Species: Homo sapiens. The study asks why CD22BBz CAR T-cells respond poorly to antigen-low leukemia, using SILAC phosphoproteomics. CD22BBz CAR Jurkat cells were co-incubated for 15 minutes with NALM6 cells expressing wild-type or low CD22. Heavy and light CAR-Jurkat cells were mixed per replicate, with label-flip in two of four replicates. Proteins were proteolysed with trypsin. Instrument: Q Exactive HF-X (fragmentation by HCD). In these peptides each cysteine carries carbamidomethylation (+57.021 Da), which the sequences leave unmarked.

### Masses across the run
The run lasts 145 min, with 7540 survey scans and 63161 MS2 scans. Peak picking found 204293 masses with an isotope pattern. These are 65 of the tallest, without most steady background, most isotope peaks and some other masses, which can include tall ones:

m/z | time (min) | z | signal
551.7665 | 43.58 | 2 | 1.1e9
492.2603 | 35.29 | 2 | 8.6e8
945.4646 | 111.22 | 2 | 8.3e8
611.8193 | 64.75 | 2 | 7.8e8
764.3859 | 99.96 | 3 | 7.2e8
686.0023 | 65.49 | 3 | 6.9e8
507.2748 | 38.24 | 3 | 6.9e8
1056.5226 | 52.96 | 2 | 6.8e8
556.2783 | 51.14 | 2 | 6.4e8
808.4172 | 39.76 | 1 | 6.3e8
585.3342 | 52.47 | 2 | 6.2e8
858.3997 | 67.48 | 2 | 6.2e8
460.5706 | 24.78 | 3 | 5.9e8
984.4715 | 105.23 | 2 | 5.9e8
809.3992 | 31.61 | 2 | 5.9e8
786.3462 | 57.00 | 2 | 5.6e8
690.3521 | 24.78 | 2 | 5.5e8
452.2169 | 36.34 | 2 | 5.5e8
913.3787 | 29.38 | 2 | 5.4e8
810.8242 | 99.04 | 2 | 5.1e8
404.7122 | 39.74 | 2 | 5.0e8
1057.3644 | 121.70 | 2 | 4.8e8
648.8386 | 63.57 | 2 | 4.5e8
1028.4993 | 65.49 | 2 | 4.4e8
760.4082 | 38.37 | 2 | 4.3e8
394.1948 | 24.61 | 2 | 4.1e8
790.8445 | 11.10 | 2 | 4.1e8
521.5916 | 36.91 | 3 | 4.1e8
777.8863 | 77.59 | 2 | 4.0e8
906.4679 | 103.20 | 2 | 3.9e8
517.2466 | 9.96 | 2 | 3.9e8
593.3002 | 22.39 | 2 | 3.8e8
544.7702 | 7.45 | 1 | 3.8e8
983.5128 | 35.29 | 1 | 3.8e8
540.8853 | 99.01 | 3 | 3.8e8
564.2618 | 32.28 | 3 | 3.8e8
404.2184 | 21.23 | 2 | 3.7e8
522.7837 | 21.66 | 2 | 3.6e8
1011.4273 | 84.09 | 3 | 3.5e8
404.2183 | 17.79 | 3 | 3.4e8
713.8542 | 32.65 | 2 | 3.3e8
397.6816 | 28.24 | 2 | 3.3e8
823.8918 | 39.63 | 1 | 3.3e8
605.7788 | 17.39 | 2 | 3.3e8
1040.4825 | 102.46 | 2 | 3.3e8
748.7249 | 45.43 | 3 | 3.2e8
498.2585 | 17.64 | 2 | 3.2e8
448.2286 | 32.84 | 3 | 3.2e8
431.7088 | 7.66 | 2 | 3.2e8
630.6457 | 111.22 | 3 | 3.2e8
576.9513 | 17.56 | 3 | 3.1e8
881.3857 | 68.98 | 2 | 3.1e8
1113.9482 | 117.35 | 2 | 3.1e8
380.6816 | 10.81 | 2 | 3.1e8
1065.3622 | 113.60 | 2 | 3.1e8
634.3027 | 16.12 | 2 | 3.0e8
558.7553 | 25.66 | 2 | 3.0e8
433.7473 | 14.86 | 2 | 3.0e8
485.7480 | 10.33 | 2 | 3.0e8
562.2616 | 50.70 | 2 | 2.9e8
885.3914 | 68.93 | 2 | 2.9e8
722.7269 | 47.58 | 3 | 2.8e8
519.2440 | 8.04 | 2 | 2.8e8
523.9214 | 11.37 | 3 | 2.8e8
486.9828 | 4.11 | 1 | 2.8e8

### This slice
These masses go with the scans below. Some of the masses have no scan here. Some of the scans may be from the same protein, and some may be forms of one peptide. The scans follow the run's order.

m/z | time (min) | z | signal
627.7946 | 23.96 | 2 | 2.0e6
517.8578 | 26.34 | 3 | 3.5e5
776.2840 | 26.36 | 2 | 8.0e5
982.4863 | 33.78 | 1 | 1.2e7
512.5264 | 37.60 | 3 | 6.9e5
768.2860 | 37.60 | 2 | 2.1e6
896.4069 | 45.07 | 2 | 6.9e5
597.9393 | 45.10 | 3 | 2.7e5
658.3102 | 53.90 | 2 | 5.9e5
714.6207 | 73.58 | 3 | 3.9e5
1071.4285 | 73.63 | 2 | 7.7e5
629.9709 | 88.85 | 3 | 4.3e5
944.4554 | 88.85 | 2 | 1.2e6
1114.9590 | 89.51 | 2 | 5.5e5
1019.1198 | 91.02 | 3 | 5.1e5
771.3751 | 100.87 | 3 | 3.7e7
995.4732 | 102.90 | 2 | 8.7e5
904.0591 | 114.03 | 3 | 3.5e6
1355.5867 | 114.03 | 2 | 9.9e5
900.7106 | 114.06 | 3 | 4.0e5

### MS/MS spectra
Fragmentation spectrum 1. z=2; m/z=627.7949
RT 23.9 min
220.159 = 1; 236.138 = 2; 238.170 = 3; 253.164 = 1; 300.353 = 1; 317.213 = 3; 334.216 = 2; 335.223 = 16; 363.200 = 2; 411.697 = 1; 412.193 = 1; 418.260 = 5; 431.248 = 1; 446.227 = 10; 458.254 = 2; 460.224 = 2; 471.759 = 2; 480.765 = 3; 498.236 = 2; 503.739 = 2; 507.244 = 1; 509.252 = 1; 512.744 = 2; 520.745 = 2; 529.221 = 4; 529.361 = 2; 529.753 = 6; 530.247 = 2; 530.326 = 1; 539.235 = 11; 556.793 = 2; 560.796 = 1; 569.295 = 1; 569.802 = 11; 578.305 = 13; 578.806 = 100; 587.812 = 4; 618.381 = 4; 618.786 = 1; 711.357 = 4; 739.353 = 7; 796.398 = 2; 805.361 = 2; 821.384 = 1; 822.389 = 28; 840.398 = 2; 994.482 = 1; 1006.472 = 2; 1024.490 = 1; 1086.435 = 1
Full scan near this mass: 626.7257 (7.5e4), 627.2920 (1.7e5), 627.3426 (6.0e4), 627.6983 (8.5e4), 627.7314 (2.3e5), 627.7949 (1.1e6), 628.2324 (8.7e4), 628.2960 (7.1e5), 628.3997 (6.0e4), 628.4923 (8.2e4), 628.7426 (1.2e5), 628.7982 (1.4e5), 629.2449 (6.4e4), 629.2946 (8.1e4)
Call: R[+6.0201]TCDSIT[+79.9663]PSK[+4.0251] [near certain]
What each peak is: 220.159 [y2-H2O] | 238.170 [y2] | 317.213 [y3-H2O] | 335.223 [y3] | 411.697 [b7-H3PO4++] | 418.260 [y4-H3PO4] | 460.224 [b8-H3PO4++] | 503.739 [b9-H3PO4++] | 539.235 [b4] | 578.806 [precursor-H3PO4++] | 618.381 [y6-H3PO4] | 618.786 [precursor-H2O++] | 711.357 [a6] | 739.353 [b6] | 822.389 [b7-H3PO4] | 994.482 [y9-H3PO4] | 1006.472 [b9-H3PO4] | 1086.435 [b9-H2O]

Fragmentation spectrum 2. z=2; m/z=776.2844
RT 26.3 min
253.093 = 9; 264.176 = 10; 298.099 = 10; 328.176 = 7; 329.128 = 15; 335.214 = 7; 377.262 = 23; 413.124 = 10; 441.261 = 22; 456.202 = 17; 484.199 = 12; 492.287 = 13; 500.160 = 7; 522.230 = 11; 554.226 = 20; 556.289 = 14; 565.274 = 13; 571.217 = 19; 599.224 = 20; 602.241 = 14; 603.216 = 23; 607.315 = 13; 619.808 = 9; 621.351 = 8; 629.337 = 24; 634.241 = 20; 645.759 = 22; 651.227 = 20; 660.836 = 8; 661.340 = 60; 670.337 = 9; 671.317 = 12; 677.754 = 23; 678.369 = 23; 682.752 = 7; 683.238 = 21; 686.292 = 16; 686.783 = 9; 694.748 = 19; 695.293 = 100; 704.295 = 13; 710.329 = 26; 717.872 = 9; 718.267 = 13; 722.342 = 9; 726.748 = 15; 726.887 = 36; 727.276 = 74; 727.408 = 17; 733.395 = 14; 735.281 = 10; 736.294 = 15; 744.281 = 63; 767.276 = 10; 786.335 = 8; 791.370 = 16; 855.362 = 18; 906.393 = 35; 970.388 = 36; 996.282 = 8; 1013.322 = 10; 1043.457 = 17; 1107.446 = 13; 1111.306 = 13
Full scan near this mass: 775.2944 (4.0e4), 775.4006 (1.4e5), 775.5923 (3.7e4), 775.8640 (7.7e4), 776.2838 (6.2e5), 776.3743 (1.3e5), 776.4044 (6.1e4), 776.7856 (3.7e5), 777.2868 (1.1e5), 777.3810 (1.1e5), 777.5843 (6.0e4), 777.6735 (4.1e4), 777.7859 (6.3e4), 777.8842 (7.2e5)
Call: VSCHDS[+79.9663]DDDIM[+15.9949]R[+6.0201] [near certain]
What each peak is: 264.176 [y2-CH4SO] | 328.176 [y2] | 329.128 [b3-H2O] | 377.262 [y3-CH4SO] | 413.124 [int. CHD] | 441.261 [y3] | 456.202 [a4] | 484.199 [b4] | 492.287 [y4-CH4SO] | 500.160 [int. SCHD] | 554.226 [y9-H3PO4++] | 556.289 [y4] | 571.217 [y9-CH4SO++] | 599.224 [b5] | 603.216 [y9++] | 607.315 [y5-CH4SO] | 634.241 [y10-H3PO4++] | 671.317 [y5] | 677.754 [y11-H3PO4++] | 683.238 [y10++] | 694.748 [y11-CH4SO++] | 722.342 [y6-CH4SO] | 726.748 [y11++] | 744.281 [precursor-CH4SO++] | 767.276 [precursor-H2O++] | 786.335 [y6] | 855.362 [y7-H3PO4] | 970.388 [y8-H3PO4] | 996.282 [b8] | 1013.322 [b9-H3PO4] | 1107.446 [y9-H3PO4] | 1111.306 [b9]

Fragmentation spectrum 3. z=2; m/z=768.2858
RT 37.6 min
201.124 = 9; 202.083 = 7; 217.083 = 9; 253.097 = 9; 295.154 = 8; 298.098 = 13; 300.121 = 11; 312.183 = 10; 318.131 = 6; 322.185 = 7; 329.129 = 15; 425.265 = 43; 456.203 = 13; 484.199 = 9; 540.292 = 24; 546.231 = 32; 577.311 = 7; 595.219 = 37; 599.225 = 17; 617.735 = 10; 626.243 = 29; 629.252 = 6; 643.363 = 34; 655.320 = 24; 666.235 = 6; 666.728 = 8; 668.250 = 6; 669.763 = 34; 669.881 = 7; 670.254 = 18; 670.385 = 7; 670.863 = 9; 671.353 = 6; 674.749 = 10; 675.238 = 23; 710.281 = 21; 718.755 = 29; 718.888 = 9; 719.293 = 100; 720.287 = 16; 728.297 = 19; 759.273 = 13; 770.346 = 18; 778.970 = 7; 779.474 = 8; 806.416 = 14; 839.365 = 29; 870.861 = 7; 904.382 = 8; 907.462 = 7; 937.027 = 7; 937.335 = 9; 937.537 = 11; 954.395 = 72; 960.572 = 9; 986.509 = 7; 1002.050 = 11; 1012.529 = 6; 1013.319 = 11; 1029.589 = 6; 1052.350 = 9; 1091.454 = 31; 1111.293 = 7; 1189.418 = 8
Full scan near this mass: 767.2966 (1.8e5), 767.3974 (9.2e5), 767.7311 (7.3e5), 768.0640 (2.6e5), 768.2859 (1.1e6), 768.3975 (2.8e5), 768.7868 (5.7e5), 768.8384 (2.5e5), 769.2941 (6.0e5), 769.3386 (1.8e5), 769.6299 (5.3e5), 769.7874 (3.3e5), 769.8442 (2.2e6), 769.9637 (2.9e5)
Compared with scan 2, this peptide measures about 16.00 Da lighter. The peaks in common include that scan's b4, b5 and b9. Shifted by that mass: scan 2's y2 to 312.183, y3 to 425.265, y4 to 540.292, y5 to 655.320, y6 to 770.346.
Call: VSCHDS[+79.9663]DDDIMR[+6.0201] [near certain]
What each peak is: 295.154 [y2-NH3] | 298.098 [int. CH] | 312.183 [y2] | 329.129 [b3-H2O] | 425.265 [y3] | 456.203 [a4] | 484.199 [b4] | 540.292 [y4] | 546.231 [y9-H3PO4++] | 595.219 [y9++] | 599.225 [b5] | 626.243 [y10-H3PO4++] | 655.320 [y5] | 666.235 [y10-H2O++] | 666.728 [y10-NH3++] | 668.250 [b6-H3PO4] | 669.763 [y11-H3PO4++] | 675.238 [y10++] | 718.755 [y11++] | 719.293 [precursor-H3PO4++] | 759.273 [precursor-H2O++] | 770.346 [y6] | 839.365 [y7-H3PO4] | 937.335 [y7] | 954.395 [y8-H3PO4] | 1013.319 [b9-H3PO4] | 1052.350 [y8] | 1091.454 [y9-H3PO4] | 1111.293 [b9] | 1189.418 [y9]

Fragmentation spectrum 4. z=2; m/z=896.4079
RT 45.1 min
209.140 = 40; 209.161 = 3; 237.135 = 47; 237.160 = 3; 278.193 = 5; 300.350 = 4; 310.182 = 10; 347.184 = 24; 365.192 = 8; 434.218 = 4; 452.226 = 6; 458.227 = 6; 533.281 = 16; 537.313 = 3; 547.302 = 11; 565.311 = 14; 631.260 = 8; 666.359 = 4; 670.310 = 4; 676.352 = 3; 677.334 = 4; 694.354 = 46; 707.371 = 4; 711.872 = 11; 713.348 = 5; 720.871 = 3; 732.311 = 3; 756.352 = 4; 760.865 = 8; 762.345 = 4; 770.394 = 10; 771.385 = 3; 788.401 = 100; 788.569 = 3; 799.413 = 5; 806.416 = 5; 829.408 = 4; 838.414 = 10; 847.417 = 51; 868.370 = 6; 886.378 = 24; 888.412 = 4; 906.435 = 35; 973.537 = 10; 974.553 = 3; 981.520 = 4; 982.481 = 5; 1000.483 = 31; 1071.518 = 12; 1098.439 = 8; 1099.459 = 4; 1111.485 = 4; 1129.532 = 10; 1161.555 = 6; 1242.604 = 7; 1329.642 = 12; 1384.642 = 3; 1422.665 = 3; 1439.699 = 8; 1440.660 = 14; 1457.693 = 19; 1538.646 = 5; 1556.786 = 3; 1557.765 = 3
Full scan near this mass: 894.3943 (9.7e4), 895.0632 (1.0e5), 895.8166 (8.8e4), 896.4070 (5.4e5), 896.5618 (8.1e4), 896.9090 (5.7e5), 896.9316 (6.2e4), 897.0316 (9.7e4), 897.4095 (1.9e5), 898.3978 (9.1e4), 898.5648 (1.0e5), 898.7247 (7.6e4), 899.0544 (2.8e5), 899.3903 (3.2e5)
Call: HVQSLEPDPGTPGS[+79.9663]ER[+6.0201] [near certain]
What each peak is: 209.140 [a2] | 237.135 [b2] | 310.182 [y2] | 347.184 [b3-H2O] | 365.192 [b3] | 434.218 [b4-H2O] | 452.226 [b4] | 458.227 [int. QSLE] | 533.281 [y5-H3PO4] | 537.313 [a5] | 547.302 [b5-H2O] | 565.311 [b5] | 631.260 [y5] | 666.359 [a6] | 677.334 [b6-NH3] | 694.354 [b6] | 732.311 [y6] | 788.401 [y8-H3PO4] | 847.417 [precursor-H3PO4++] | 868.370 [y8-H2O] | 886.378 [y8] | 906.435 [b8] | 1000.483 [y10-H3PO4] | 1129.532 [y11-H3PO4] | 1161.555 [b11] | 1242.604 [y12-H3PO4] | 1329.642 [y13-H3PO4] | 1384.642 [b14-H3PO4] | 1457.693 [y14-H3PO4] | 1538.646 [y14-NH3]

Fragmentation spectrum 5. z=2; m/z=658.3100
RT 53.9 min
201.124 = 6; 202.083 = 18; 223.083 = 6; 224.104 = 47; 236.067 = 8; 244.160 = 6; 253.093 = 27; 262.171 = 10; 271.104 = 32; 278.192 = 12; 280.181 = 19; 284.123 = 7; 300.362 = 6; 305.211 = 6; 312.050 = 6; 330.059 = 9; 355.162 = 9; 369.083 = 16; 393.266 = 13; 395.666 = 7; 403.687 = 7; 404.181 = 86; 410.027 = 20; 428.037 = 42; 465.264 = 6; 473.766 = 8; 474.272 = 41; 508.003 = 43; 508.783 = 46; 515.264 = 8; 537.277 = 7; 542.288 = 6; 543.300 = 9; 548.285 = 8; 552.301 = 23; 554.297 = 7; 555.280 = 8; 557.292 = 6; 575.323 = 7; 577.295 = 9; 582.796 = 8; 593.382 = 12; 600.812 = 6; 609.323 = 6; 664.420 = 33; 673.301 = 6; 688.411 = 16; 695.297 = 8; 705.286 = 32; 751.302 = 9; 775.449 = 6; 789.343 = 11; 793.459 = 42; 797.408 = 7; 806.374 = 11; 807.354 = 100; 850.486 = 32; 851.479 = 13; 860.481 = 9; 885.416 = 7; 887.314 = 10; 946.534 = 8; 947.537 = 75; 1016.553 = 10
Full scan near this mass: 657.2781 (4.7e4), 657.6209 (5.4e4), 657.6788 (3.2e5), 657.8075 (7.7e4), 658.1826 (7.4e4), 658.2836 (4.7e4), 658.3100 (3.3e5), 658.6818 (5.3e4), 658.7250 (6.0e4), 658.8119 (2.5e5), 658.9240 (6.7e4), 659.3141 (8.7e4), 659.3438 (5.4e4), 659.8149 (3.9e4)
Call: NSS[+79.9663]PGEASLLEK[+4.0251] [near certain]
What each peak is: 202.083 [b2] | 262.171 [y2-H2O] | 271.104 [b3-H3PO4] | 280.181 [y2] | 284.123 [int. PGE] | 355.162 [int. PGEA] | 369.083 [b3] | 393.266 [y3] | 465.264 [y9-H2O++] | 474.272 [y9++] | 508.783 [y10-H3PO4++] | 552.301 [y11-H3PO4++] | 555.280 [int. PGEASL] | 593.382 [y5] | 609.323 [precursor-H3PO4++] | 664.420 [y6] | 775.449 [y7-H2O] | 793.459 [y7] | 850.486 [y8] | 947.537 [y9] | 1016.553 [y10-H3PO4]

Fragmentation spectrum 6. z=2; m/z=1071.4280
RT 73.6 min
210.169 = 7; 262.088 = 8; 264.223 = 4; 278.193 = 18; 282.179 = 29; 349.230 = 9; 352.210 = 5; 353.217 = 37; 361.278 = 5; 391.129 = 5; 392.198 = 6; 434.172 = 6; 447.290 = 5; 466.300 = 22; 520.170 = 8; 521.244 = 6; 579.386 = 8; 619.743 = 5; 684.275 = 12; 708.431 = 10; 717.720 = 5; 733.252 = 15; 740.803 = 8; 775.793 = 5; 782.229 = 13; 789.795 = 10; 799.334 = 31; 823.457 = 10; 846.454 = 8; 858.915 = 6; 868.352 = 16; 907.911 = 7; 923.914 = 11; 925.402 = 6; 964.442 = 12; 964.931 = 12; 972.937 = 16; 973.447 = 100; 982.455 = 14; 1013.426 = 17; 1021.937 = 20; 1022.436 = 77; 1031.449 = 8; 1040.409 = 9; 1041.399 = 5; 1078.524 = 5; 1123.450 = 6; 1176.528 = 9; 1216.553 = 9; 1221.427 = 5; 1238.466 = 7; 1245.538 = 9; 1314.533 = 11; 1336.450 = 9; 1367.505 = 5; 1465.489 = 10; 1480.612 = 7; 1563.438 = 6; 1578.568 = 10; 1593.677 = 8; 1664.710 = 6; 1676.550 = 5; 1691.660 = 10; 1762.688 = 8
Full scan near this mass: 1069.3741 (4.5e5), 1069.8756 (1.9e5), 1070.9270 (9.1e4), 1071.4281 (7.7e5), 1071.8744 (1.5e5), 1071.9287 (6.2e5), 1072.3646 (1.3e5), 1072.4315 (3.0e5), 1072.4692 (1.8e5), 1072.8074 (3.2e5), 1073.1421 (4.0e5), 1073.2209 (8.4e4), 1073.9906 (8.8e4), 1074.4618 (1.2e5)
Call: NDR[+6.0201]EYDS[+79.9663]GDT[+79.9663]DEIIAMK[+4.0251] [near certain]
What each peak is: 282.179 [y2] | 353.217 [y3] | 392.198 [b3] | 466.300 [y4] | 521.244 [b4] | 579.386 [y5] | 708.431 [y6] | 717.720 [b11++] | 733.252 [b12-H3PO4++] | 782.229 [b12++] | 789.795 [b13-H3PO4++] | 799.334 [b6] | 823.457 [y7] | 868.352 [b7-H3PO4] | 907.911 [y15-H3PO4++] | 1022.436 [precursor-H3PO4++] | 1040.409 [b9-H3PO4] | 1078.524 [y10-H3PO4] | 1176.528 [y10] | 1221.427 [b10-H3PO4] | 1245.538 [y11-H3PO4] | 1336.450 [b11-H3PO4] | 1465.489 [b12-H3PO4] | 1578.568 [b13-H3PO4] | 1676.550 [b13] | 1691.660 [b14-H3PO4] | 1762.688 [b15-H3PO4]

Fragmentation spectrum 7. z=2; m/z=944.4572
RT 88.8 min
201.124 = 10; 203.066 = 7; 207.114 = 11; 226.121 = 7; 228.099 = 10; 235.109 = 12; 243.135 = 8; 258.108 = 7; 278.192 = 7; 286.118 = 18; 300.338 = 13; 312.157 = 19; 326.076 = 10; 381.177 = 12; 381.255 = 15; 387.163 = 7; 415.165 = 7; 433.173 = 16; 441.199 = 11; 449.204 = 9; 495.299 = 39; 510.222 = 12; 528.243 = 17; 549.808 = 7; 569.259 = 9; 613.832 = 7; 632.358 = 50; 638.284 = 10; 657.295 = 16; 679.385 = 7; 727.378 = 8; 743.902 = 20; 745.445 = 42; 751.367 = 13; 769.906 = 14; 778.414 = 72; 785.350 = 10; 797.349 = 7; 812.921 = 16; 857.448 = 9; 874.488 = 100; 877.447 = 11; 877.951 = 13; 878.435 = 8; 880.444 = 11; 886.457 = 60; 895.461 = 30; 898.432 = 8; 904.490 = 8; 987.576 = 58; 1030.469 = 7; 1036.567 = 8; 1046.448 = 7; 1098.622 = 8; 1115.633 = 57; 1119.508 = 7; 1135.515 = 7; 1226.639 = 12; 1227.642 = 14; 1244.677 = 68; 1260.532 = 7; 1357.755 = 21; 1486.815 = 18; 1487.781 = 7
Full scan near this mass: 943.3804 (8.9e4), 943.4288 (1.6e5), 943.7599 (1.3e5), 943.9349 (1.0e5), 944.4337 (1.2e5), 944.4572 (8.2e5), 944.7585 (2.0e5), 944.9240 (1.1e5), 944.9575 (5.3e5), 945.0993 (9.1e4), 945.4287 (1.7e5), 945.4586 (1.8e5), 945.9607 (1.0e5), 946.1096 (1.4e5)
Call: FSS[+79.9663]ELEQIELHNSIR[+6.0201] [near certain]
What each peak is: 201.124 [int. SI] | 207.114 [a2] | 235.109 [b2] | 243.135 [int. EL] | 258.108 [int. EQ] | 381.255 [y3] | 433.173 [b4-H3PO4] | 495.299 [y4] | 549.808 [y9-NH3++] | 613.832 [y10-H2O++] | 632.358 [y5] | 679.385 [y11++] | 743.902 [y12++] | 745.445 [y6] | 778.414 [y13-H3PO4++] | 857.448 [y7-NH3] | 874.488 [y7] | 895.461 [precursor-H3PO4++] | 987.576 [y8] | 1115.633 [y9] | 1227.642 [y10-NH3] | 1244.677 [y10] | 1357.755 [y11] | 1486.815 [y12]

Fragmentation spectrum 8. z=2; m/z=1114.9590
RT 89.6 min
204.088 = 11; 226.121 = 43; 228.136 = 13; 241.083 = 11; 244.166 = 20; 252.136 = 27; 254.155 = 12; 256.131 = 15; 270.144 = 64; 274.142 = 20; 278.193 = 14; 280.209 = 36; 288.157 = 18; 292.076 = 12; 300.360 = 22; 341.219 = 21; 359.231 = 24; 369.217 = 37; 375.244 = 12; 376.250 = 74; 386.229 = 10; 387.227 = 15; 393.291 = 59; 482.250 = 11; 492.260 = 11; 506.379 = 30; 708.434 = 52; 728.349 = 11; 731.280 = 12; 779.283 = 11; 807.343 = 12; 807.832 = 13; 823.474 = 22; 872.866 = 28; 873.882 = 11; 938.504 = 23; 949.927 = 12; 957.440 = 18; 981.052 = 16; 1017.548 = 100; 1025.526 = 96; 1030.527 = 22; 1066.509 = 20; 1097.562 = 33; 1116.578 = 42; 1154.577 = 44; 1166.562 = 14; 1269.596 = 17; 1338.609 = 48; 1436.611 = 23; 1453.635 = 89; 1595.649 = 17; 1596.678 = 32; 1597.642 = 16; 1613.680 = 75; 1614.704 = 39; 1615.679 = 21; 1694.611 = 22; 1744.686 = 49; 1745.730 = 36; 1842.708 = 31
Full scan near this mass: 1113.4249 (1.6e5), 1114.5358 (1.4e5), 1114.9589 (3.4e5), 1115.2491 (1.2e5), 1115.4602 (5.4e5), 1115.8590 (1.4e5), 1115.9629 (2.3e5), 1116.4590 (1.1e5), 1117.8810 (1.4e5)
Call: LSSVMCDS[+79.9663]DESDDSDILVR[+6.0201] [near certain]
What each peak is: 256.131 [int. SSV-H2O] | 270.144 [b3-H2O] | 274.142 [int. SSV] | 280.209 [y2] | 288.157 [b3] | 359.231 [a4] | 369.217 [b4-H2O] | 387.227 [b4] | 393.291 [y3] | 506.379 [y4] | 708.434 [y6] | 807.343 [y14-H3PO4++] | 823.474 [y7] | 872.866 [y15-H3PO4++] | 938.504 [y8] | 1025.526 [y9] | 1154.577 [y10] | 1269.596 [y11] | 1338.609 [y12-H3PO4] | 1436.611 [y12] | 1453.635 [y13-H3PO4] | 1613.680 [y14-H3PO4] | 1694.611 [y14-NH3] | 1744.686 [y15-H3PO4] | 1842.708 [y15]

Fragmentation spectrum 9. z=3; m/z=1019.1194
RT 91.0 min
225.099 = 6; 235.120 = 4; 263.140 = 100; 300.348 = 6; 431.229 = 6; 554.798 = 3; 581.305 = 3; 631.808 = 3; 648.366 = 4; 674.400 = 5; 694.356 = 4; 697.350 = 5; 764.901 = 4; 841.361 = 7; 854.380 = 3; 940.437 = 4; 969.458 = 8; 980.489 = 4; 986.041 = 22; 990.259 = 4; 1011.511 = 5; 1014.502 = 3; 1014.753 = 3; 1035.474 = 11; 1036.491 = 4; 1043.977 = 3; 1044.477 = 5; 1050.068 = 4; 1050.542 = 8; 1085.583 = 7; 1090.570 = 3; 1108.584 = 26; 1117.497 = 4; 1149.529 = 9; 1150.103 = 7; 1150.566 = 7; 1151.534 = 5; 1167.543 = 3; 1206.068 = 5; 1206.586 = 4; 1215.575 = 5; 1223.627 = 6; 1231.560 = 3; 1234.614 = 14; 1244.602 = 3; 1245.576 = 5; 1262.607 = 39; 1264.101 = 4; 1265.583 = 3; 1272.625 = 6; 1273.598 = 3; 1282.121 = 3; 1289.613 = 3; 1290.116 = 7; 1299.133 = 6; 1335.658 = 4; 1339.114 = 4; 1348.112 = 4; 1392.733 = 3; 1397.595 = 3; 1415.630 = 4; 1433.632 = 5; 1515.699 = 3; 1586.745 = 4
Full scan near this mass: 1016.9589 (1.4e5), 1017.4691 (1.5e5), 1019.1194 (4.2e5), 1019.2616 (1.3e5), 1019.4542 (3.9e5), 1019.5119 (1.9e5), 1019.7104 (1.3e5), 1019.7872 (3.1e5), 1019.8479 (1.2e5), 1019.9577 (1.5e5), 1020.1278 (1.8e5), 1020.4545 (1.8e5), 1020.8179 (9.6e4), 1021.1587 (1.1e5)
Call: VVGDR[+6.0201]ENGSDNLPSS[+79.9663]AGS[+79.9663]GDK[+4.0251]PLSDPAPF [long shot]; else VVGDR[+6.0201]ENGSDNLPS[+79.9663]SAGS[+79.9663]GDK[+4.0251]PLSDPAPF [long shot]; else VVGDR[+6.0201]ENGSDNLPS[+79.9663]S[+79.9663]AGSGDK[+4.0251]PLSDPAPF [long shot]; else VVGDR[+6.0201]ENGSDNLPSS[+79.9663]AGSGDK[+4.0251]PLS[+79.9663]DPAPF [long shot]
Positional isomers that this scan does not fully resolve.
What each peak is for the leading candidate: 263.140 [y2] | 431.229 [y4] | 631.808 [b12++] | 1035.474 [b10] | 1090.570 [y10] | 1149.529 [b11] | 1234.614 [a12] | 1244.602 [b12-H2O] | 1245.576 [b12-NH3] | 1262.607 [b12] | 1348.112 [b27-H3PO4++] | 1515.699 [b15-H3PO4] | 1586.745 [b16-H3PO4]

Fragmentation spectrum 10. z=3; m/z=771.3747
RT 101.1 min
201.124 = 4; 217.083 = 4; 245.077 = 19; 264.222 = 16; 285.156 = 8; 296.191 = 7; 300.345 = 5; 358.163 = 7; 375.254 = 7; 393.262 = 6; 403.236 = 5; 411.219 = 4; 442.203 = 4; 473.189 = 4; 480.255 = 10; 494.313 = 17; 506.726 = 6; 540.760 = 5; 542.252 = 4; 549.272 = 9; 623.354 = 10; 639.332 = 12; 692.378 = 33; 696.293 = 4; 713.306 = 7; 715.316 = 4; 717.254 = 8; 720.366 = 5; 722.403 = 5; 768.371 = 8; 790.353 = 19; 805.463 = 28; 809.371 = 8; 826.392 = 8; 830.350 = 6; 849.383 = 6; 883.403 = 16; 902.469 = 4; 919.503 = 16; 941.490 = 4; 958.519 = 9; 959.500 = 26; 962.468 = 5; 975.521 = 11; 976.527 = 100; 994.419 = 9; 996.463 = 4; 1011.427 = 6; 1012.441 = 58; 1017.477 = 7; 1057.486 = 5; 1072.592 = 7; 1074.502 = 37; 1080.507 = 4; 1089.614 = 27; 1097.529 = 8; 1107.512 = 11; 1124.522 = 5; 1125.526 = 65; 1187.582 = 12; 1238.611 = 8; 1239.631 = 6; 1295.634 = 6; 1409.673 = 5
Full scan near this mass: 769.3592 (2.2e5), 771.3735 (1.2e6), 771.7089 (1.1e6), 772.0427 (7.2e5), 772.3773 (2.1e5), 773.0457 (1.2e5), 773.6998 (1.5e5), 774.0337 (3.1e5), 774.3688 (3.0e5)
Call: not identified

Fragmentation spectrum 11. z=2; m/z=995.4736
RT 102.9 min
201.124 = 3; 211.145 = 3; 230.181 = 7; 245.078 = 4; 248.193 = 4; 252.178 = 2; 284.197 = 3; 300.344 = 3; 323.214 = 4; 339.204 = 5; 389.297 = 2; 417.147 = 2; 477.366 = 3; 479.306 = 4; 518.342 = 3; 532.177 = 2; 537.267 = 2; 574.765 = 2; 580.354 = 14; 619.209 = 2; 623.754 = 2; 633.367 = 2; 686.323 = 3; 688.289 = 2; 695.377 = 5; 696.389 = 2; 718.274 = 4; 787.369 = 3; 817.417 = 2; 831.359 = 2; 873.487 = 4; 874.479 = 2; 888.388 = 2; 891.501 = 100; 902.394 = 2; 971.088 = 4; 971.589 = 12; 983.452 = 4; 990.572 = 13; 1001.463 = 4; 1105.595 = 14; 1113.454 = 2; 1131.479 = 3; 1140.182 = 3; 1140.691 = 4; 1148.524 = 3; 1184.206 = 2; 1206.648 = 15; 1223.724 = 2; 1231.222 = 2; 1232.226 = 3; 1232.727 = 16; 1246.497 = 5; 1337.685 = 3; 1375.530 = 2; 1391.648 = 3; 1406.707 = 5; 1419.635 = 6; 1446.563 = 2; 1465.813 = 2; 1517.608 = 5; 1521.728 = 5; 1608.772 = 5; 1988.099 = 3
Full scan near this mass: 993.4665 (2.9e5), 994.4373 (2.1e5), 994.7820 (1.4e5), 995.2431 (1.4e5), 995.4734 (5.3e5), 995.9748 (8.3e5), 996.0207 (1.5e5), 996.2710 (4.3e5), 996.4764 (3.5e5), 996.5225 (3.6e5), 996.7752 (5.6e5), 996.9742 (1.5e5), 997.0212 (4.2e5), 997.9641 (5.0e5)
Call: GLLSDS[+79.9663]MTDVPVDTGVAAR[+6.0201] [very likely]; else GLLS[+79.9663]DSMTDVPVDTGVAAR[+6.0201] [long shot]
Positional isomers that this scan does not fully resolve.
What each peak is for the leading candidate: 201.124 [int. LS] | 252.178 [y2] | 284.197 [b3] | 323.214 [y3] | 479.306 [y5] | 580.354 [y6] | 686.323 [b7-H3PO4] | 695.377 [y7] | 787.369 [b8-H3PO4] | 873.487 [y9-H2O] | 874.479 [y9-NH3] | 891.501 [y9] | 902.394 [b9-H3PO4] | 990.572 [y10] | 1001.463 [b10-H3PO4] | 1105.595 [y11] | 1206.648 [y12] | 1337.685 [y13] | 1406.707 [y14-H3PO4] | 1521.728 [y15-H3PO4] | 1608.772 [y16-H3PO4]

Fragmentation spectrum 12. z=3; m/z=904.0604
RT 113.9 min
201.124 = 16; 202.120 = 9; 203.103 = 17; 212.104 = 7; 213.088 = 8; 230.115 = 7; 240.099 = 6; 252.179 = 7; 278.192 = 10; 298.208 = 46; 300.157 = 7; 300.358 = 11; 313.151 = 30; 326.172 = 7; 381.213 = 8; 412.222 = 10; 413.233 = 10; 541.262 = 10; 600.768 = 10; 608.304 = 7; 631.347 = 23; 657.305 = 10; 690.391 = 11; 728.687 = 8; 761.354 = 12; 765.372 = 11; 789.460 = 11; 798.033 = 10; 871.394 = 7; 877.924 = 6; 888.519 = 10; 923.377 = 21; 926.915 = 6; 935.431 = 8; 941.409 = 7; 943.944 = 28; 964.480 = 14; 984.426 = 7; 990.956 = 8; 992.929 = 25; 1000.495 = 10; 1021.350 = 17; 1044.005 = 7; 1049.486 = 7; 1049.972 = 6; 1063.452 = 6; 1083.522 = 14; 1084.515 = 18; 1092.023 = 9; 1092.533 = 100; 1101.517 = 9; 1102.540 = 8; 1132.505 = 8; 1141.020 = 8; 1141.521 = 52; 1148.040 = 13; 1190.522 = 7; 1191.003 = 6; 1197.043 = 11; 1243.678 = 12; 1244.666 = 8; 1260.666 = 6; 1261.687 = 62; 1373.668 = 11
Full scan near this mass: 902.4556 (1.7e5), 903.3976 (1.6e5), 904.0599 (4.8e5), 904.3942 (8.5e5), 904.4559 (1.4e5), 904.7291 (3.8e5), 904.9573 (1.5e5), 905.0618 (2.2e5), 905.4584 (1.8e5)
Call: TTQPSINES[+79.9663]ES[+79.9663]DPFEVVR[+6.0201]DDFK[+4.0251] [very likely]
What each peak is: 203.103 [b2] | 298.208 [y2] | 313.151 [b3-H2O] | 412.222 [int. PSIN] | 413.233 [y3] | 541.262 [int. PSINE] | 631.347 [y10++] | 690.391 [y5] | 789.460 [y6] | 871.394 [precursor-H3PO4+++] | 888.519 [y7] | 992.929 [y16-H3PO4++] | 1049.486 [y17-H3PO4++] | 1141.521 [y19-H3PO4++] | 1190.522 [y19++] | 1243.678 [y10-H2O] | 1244.666 [y10-NH3] | 1261.687 [y10]

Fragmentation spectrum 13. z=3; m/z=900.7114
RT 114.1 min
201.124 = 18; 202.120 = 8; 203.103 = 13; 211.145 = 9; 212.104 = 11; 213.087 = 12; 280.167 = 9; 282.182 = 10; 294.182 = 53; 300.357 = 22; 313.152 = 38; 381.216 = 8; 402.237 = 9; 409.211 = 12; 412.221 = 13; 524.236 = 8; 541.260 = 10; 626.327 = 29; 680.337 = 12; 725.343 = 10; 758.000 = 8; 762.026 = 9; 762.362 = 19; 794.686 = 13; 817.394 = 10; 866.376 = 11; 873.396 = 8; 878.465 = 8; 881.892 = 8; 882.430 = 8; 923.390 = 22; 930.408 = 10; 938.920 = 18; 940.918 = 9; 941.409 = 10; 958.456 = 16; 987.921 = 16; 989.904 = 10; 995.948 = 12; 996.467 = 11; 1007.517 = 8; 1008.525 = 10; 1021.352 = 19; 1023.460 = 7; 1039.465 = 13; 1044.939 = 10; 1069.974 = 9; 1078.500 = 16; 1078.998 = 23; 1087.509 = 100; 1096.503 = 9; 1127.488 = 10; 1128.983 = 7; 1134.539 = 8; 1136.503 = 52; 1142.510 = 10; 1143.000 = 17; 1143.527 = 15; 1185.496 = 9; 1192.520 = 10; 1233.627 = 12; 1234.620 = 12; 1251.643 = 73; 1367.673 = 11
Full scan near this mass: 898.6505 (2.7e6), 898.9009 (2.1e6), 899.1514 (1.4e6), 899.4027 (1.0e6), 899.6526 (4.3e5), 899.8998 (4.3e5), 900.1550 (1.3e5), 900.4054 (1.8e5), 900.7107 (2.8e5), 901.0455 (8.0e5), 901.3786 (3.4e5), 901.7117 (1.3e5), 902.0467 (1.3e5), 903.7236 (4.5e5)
Against scan 12, this peptide measures about 10.05 Da lighter. Recurring here: scan 12's b2. Shifted by that mass, divided by the ion's charge: scan 12's y5 to 680.337, y7 to 878.465, y10 to 1251.643, y10++ to 626.327, y19++ to 1185.496.
Call: TTQPSINES[+79.9663]ES[+79.9663]DPFEVVRDDFK [near certain]
What each peak is: 203.103 [b2] | 294.182 [y2] | 313.152 [b3-H2O] | 409.211 [y3] | 412.221 [int. PSIN] | 524.236 [y4] | 541.260 [int. PSINE] | 626.327 [y10++] | 680.337 [y5] | 725.343 [b7-NH3] | 866.376 [y14-H3PO4++] | 878.465 [y7] | 987.921 [y16-H3PO4++] | 1007.517 [y8] | 1008.525 [y8 iso1] | 1136.503 [y19-H3PO4++] | 1185.496 [y19++] | 1233.627 [y10-H2O] | 1234.620 [y10-NH3] | 1251.643 [y10]

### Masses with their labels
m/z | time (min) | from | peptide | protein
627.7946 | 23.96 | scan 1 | R[+6.0201]TCDSIT[+79.9663]PSK[+4.0251] | NOL8
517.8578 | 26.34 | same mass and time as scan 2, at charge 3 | VSCHDS[+79.9663]DDDIM[+15.9949]R[+6.0201] | NOL8
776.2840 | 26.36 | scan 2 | VSCHDS[+79.9663]DDDIM[+15.9949]R[+6.0201] | NOL8
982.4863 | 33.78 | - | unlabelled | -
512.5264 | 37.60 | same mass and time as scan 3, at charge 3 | VSCHDS[+79.9663]DDDIMR[+6.0201] | NOL8
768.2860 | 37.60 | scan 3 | VSCHDS[+79.9663]DDDIMR[+6.0201] | NOL8
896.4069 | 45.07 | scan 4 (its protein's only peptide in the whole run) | HVQSLEPDPGTPGS[+79.9663]ER[+6.0201] | ADPRS (rests on one peptide)
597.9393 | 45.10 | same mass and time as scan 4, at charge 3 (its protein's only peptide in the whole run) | HVQSLEPDPGTPGS[+79.9663]ER[+6.0201] | ADPRS (rests on one peptide)
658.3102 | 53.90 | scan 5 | NSS[+79.9663]PGEASLLEK[+4.0251] | NOL8
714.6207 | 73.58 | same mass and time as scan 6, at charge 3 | NDR[+6.0201]EYDS[+79.9663]GDT[+79.9663]DEIIAMK[+4.0251] | NOL8
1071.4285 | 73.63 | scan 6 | NDR[+6.0201]EYDS[+79.9663]GDT[+79.9663]DEIIAMK[+4.0251] | NOL8
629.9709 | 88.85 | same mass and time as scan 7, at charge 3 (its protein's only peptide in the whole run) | FSS[+79.9663]ELEQIELHNSIR[+6.0201] | TMA16 (rests on one peptide)
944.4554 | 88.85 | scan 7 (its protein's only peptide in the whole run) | FSS[+79.9663]ELEQIELHNSIR[+6.0201] | TMA16 (rests on one peptide)
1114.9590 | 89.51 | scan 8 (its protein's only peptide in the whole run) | LSSVMCDS[+79.9663]DESDDSDILVR[+6.0201] | CCDC82 (rests on one peptide)
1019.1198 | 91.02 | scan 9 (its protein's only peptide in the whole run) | VVGDR[+6.0201]ENGSDNLPSS[+79.9663]AGS[+79.9663]GDK[+4.0251]PLSDPAPF (only a guess) | TPD52L2, if the peptide is right (rests on one peptide)
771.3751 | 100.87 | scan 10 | unlabelled | -
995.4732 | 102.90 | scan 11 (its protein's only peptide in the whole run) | GLLSDS[+79.9663]MTDVPVDTGVAAR[+6.0201] (site uncertain) | TPD52L2 (rests on one peptide)
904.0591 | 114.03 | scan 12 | TTQPSINES[+79.9663]ES[+79.9663]DPFEVVR[+6.0201]DDFK[+4.0251] | NOL8
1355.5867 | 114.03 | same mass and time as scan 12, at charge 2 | TTQPSINES[+79.9663]ES[+79.9663]DPFEVVR[+6.0201]DDFK[+4.0251] | NOL8
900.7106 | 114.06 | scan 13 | TTQPSINES[+79.9663]ES[+79.9663]DPFEVVRDDFK | NOL8

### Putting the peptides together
- Scans 1, 2, 3, 5, 6, 12 and 13: 5 peptides of Nucleolar protein 8 (NOL8, Q76FK4). These scans cover residues 257-266, 321-342, 360-388 and 1097-1108 of its 1167 residues.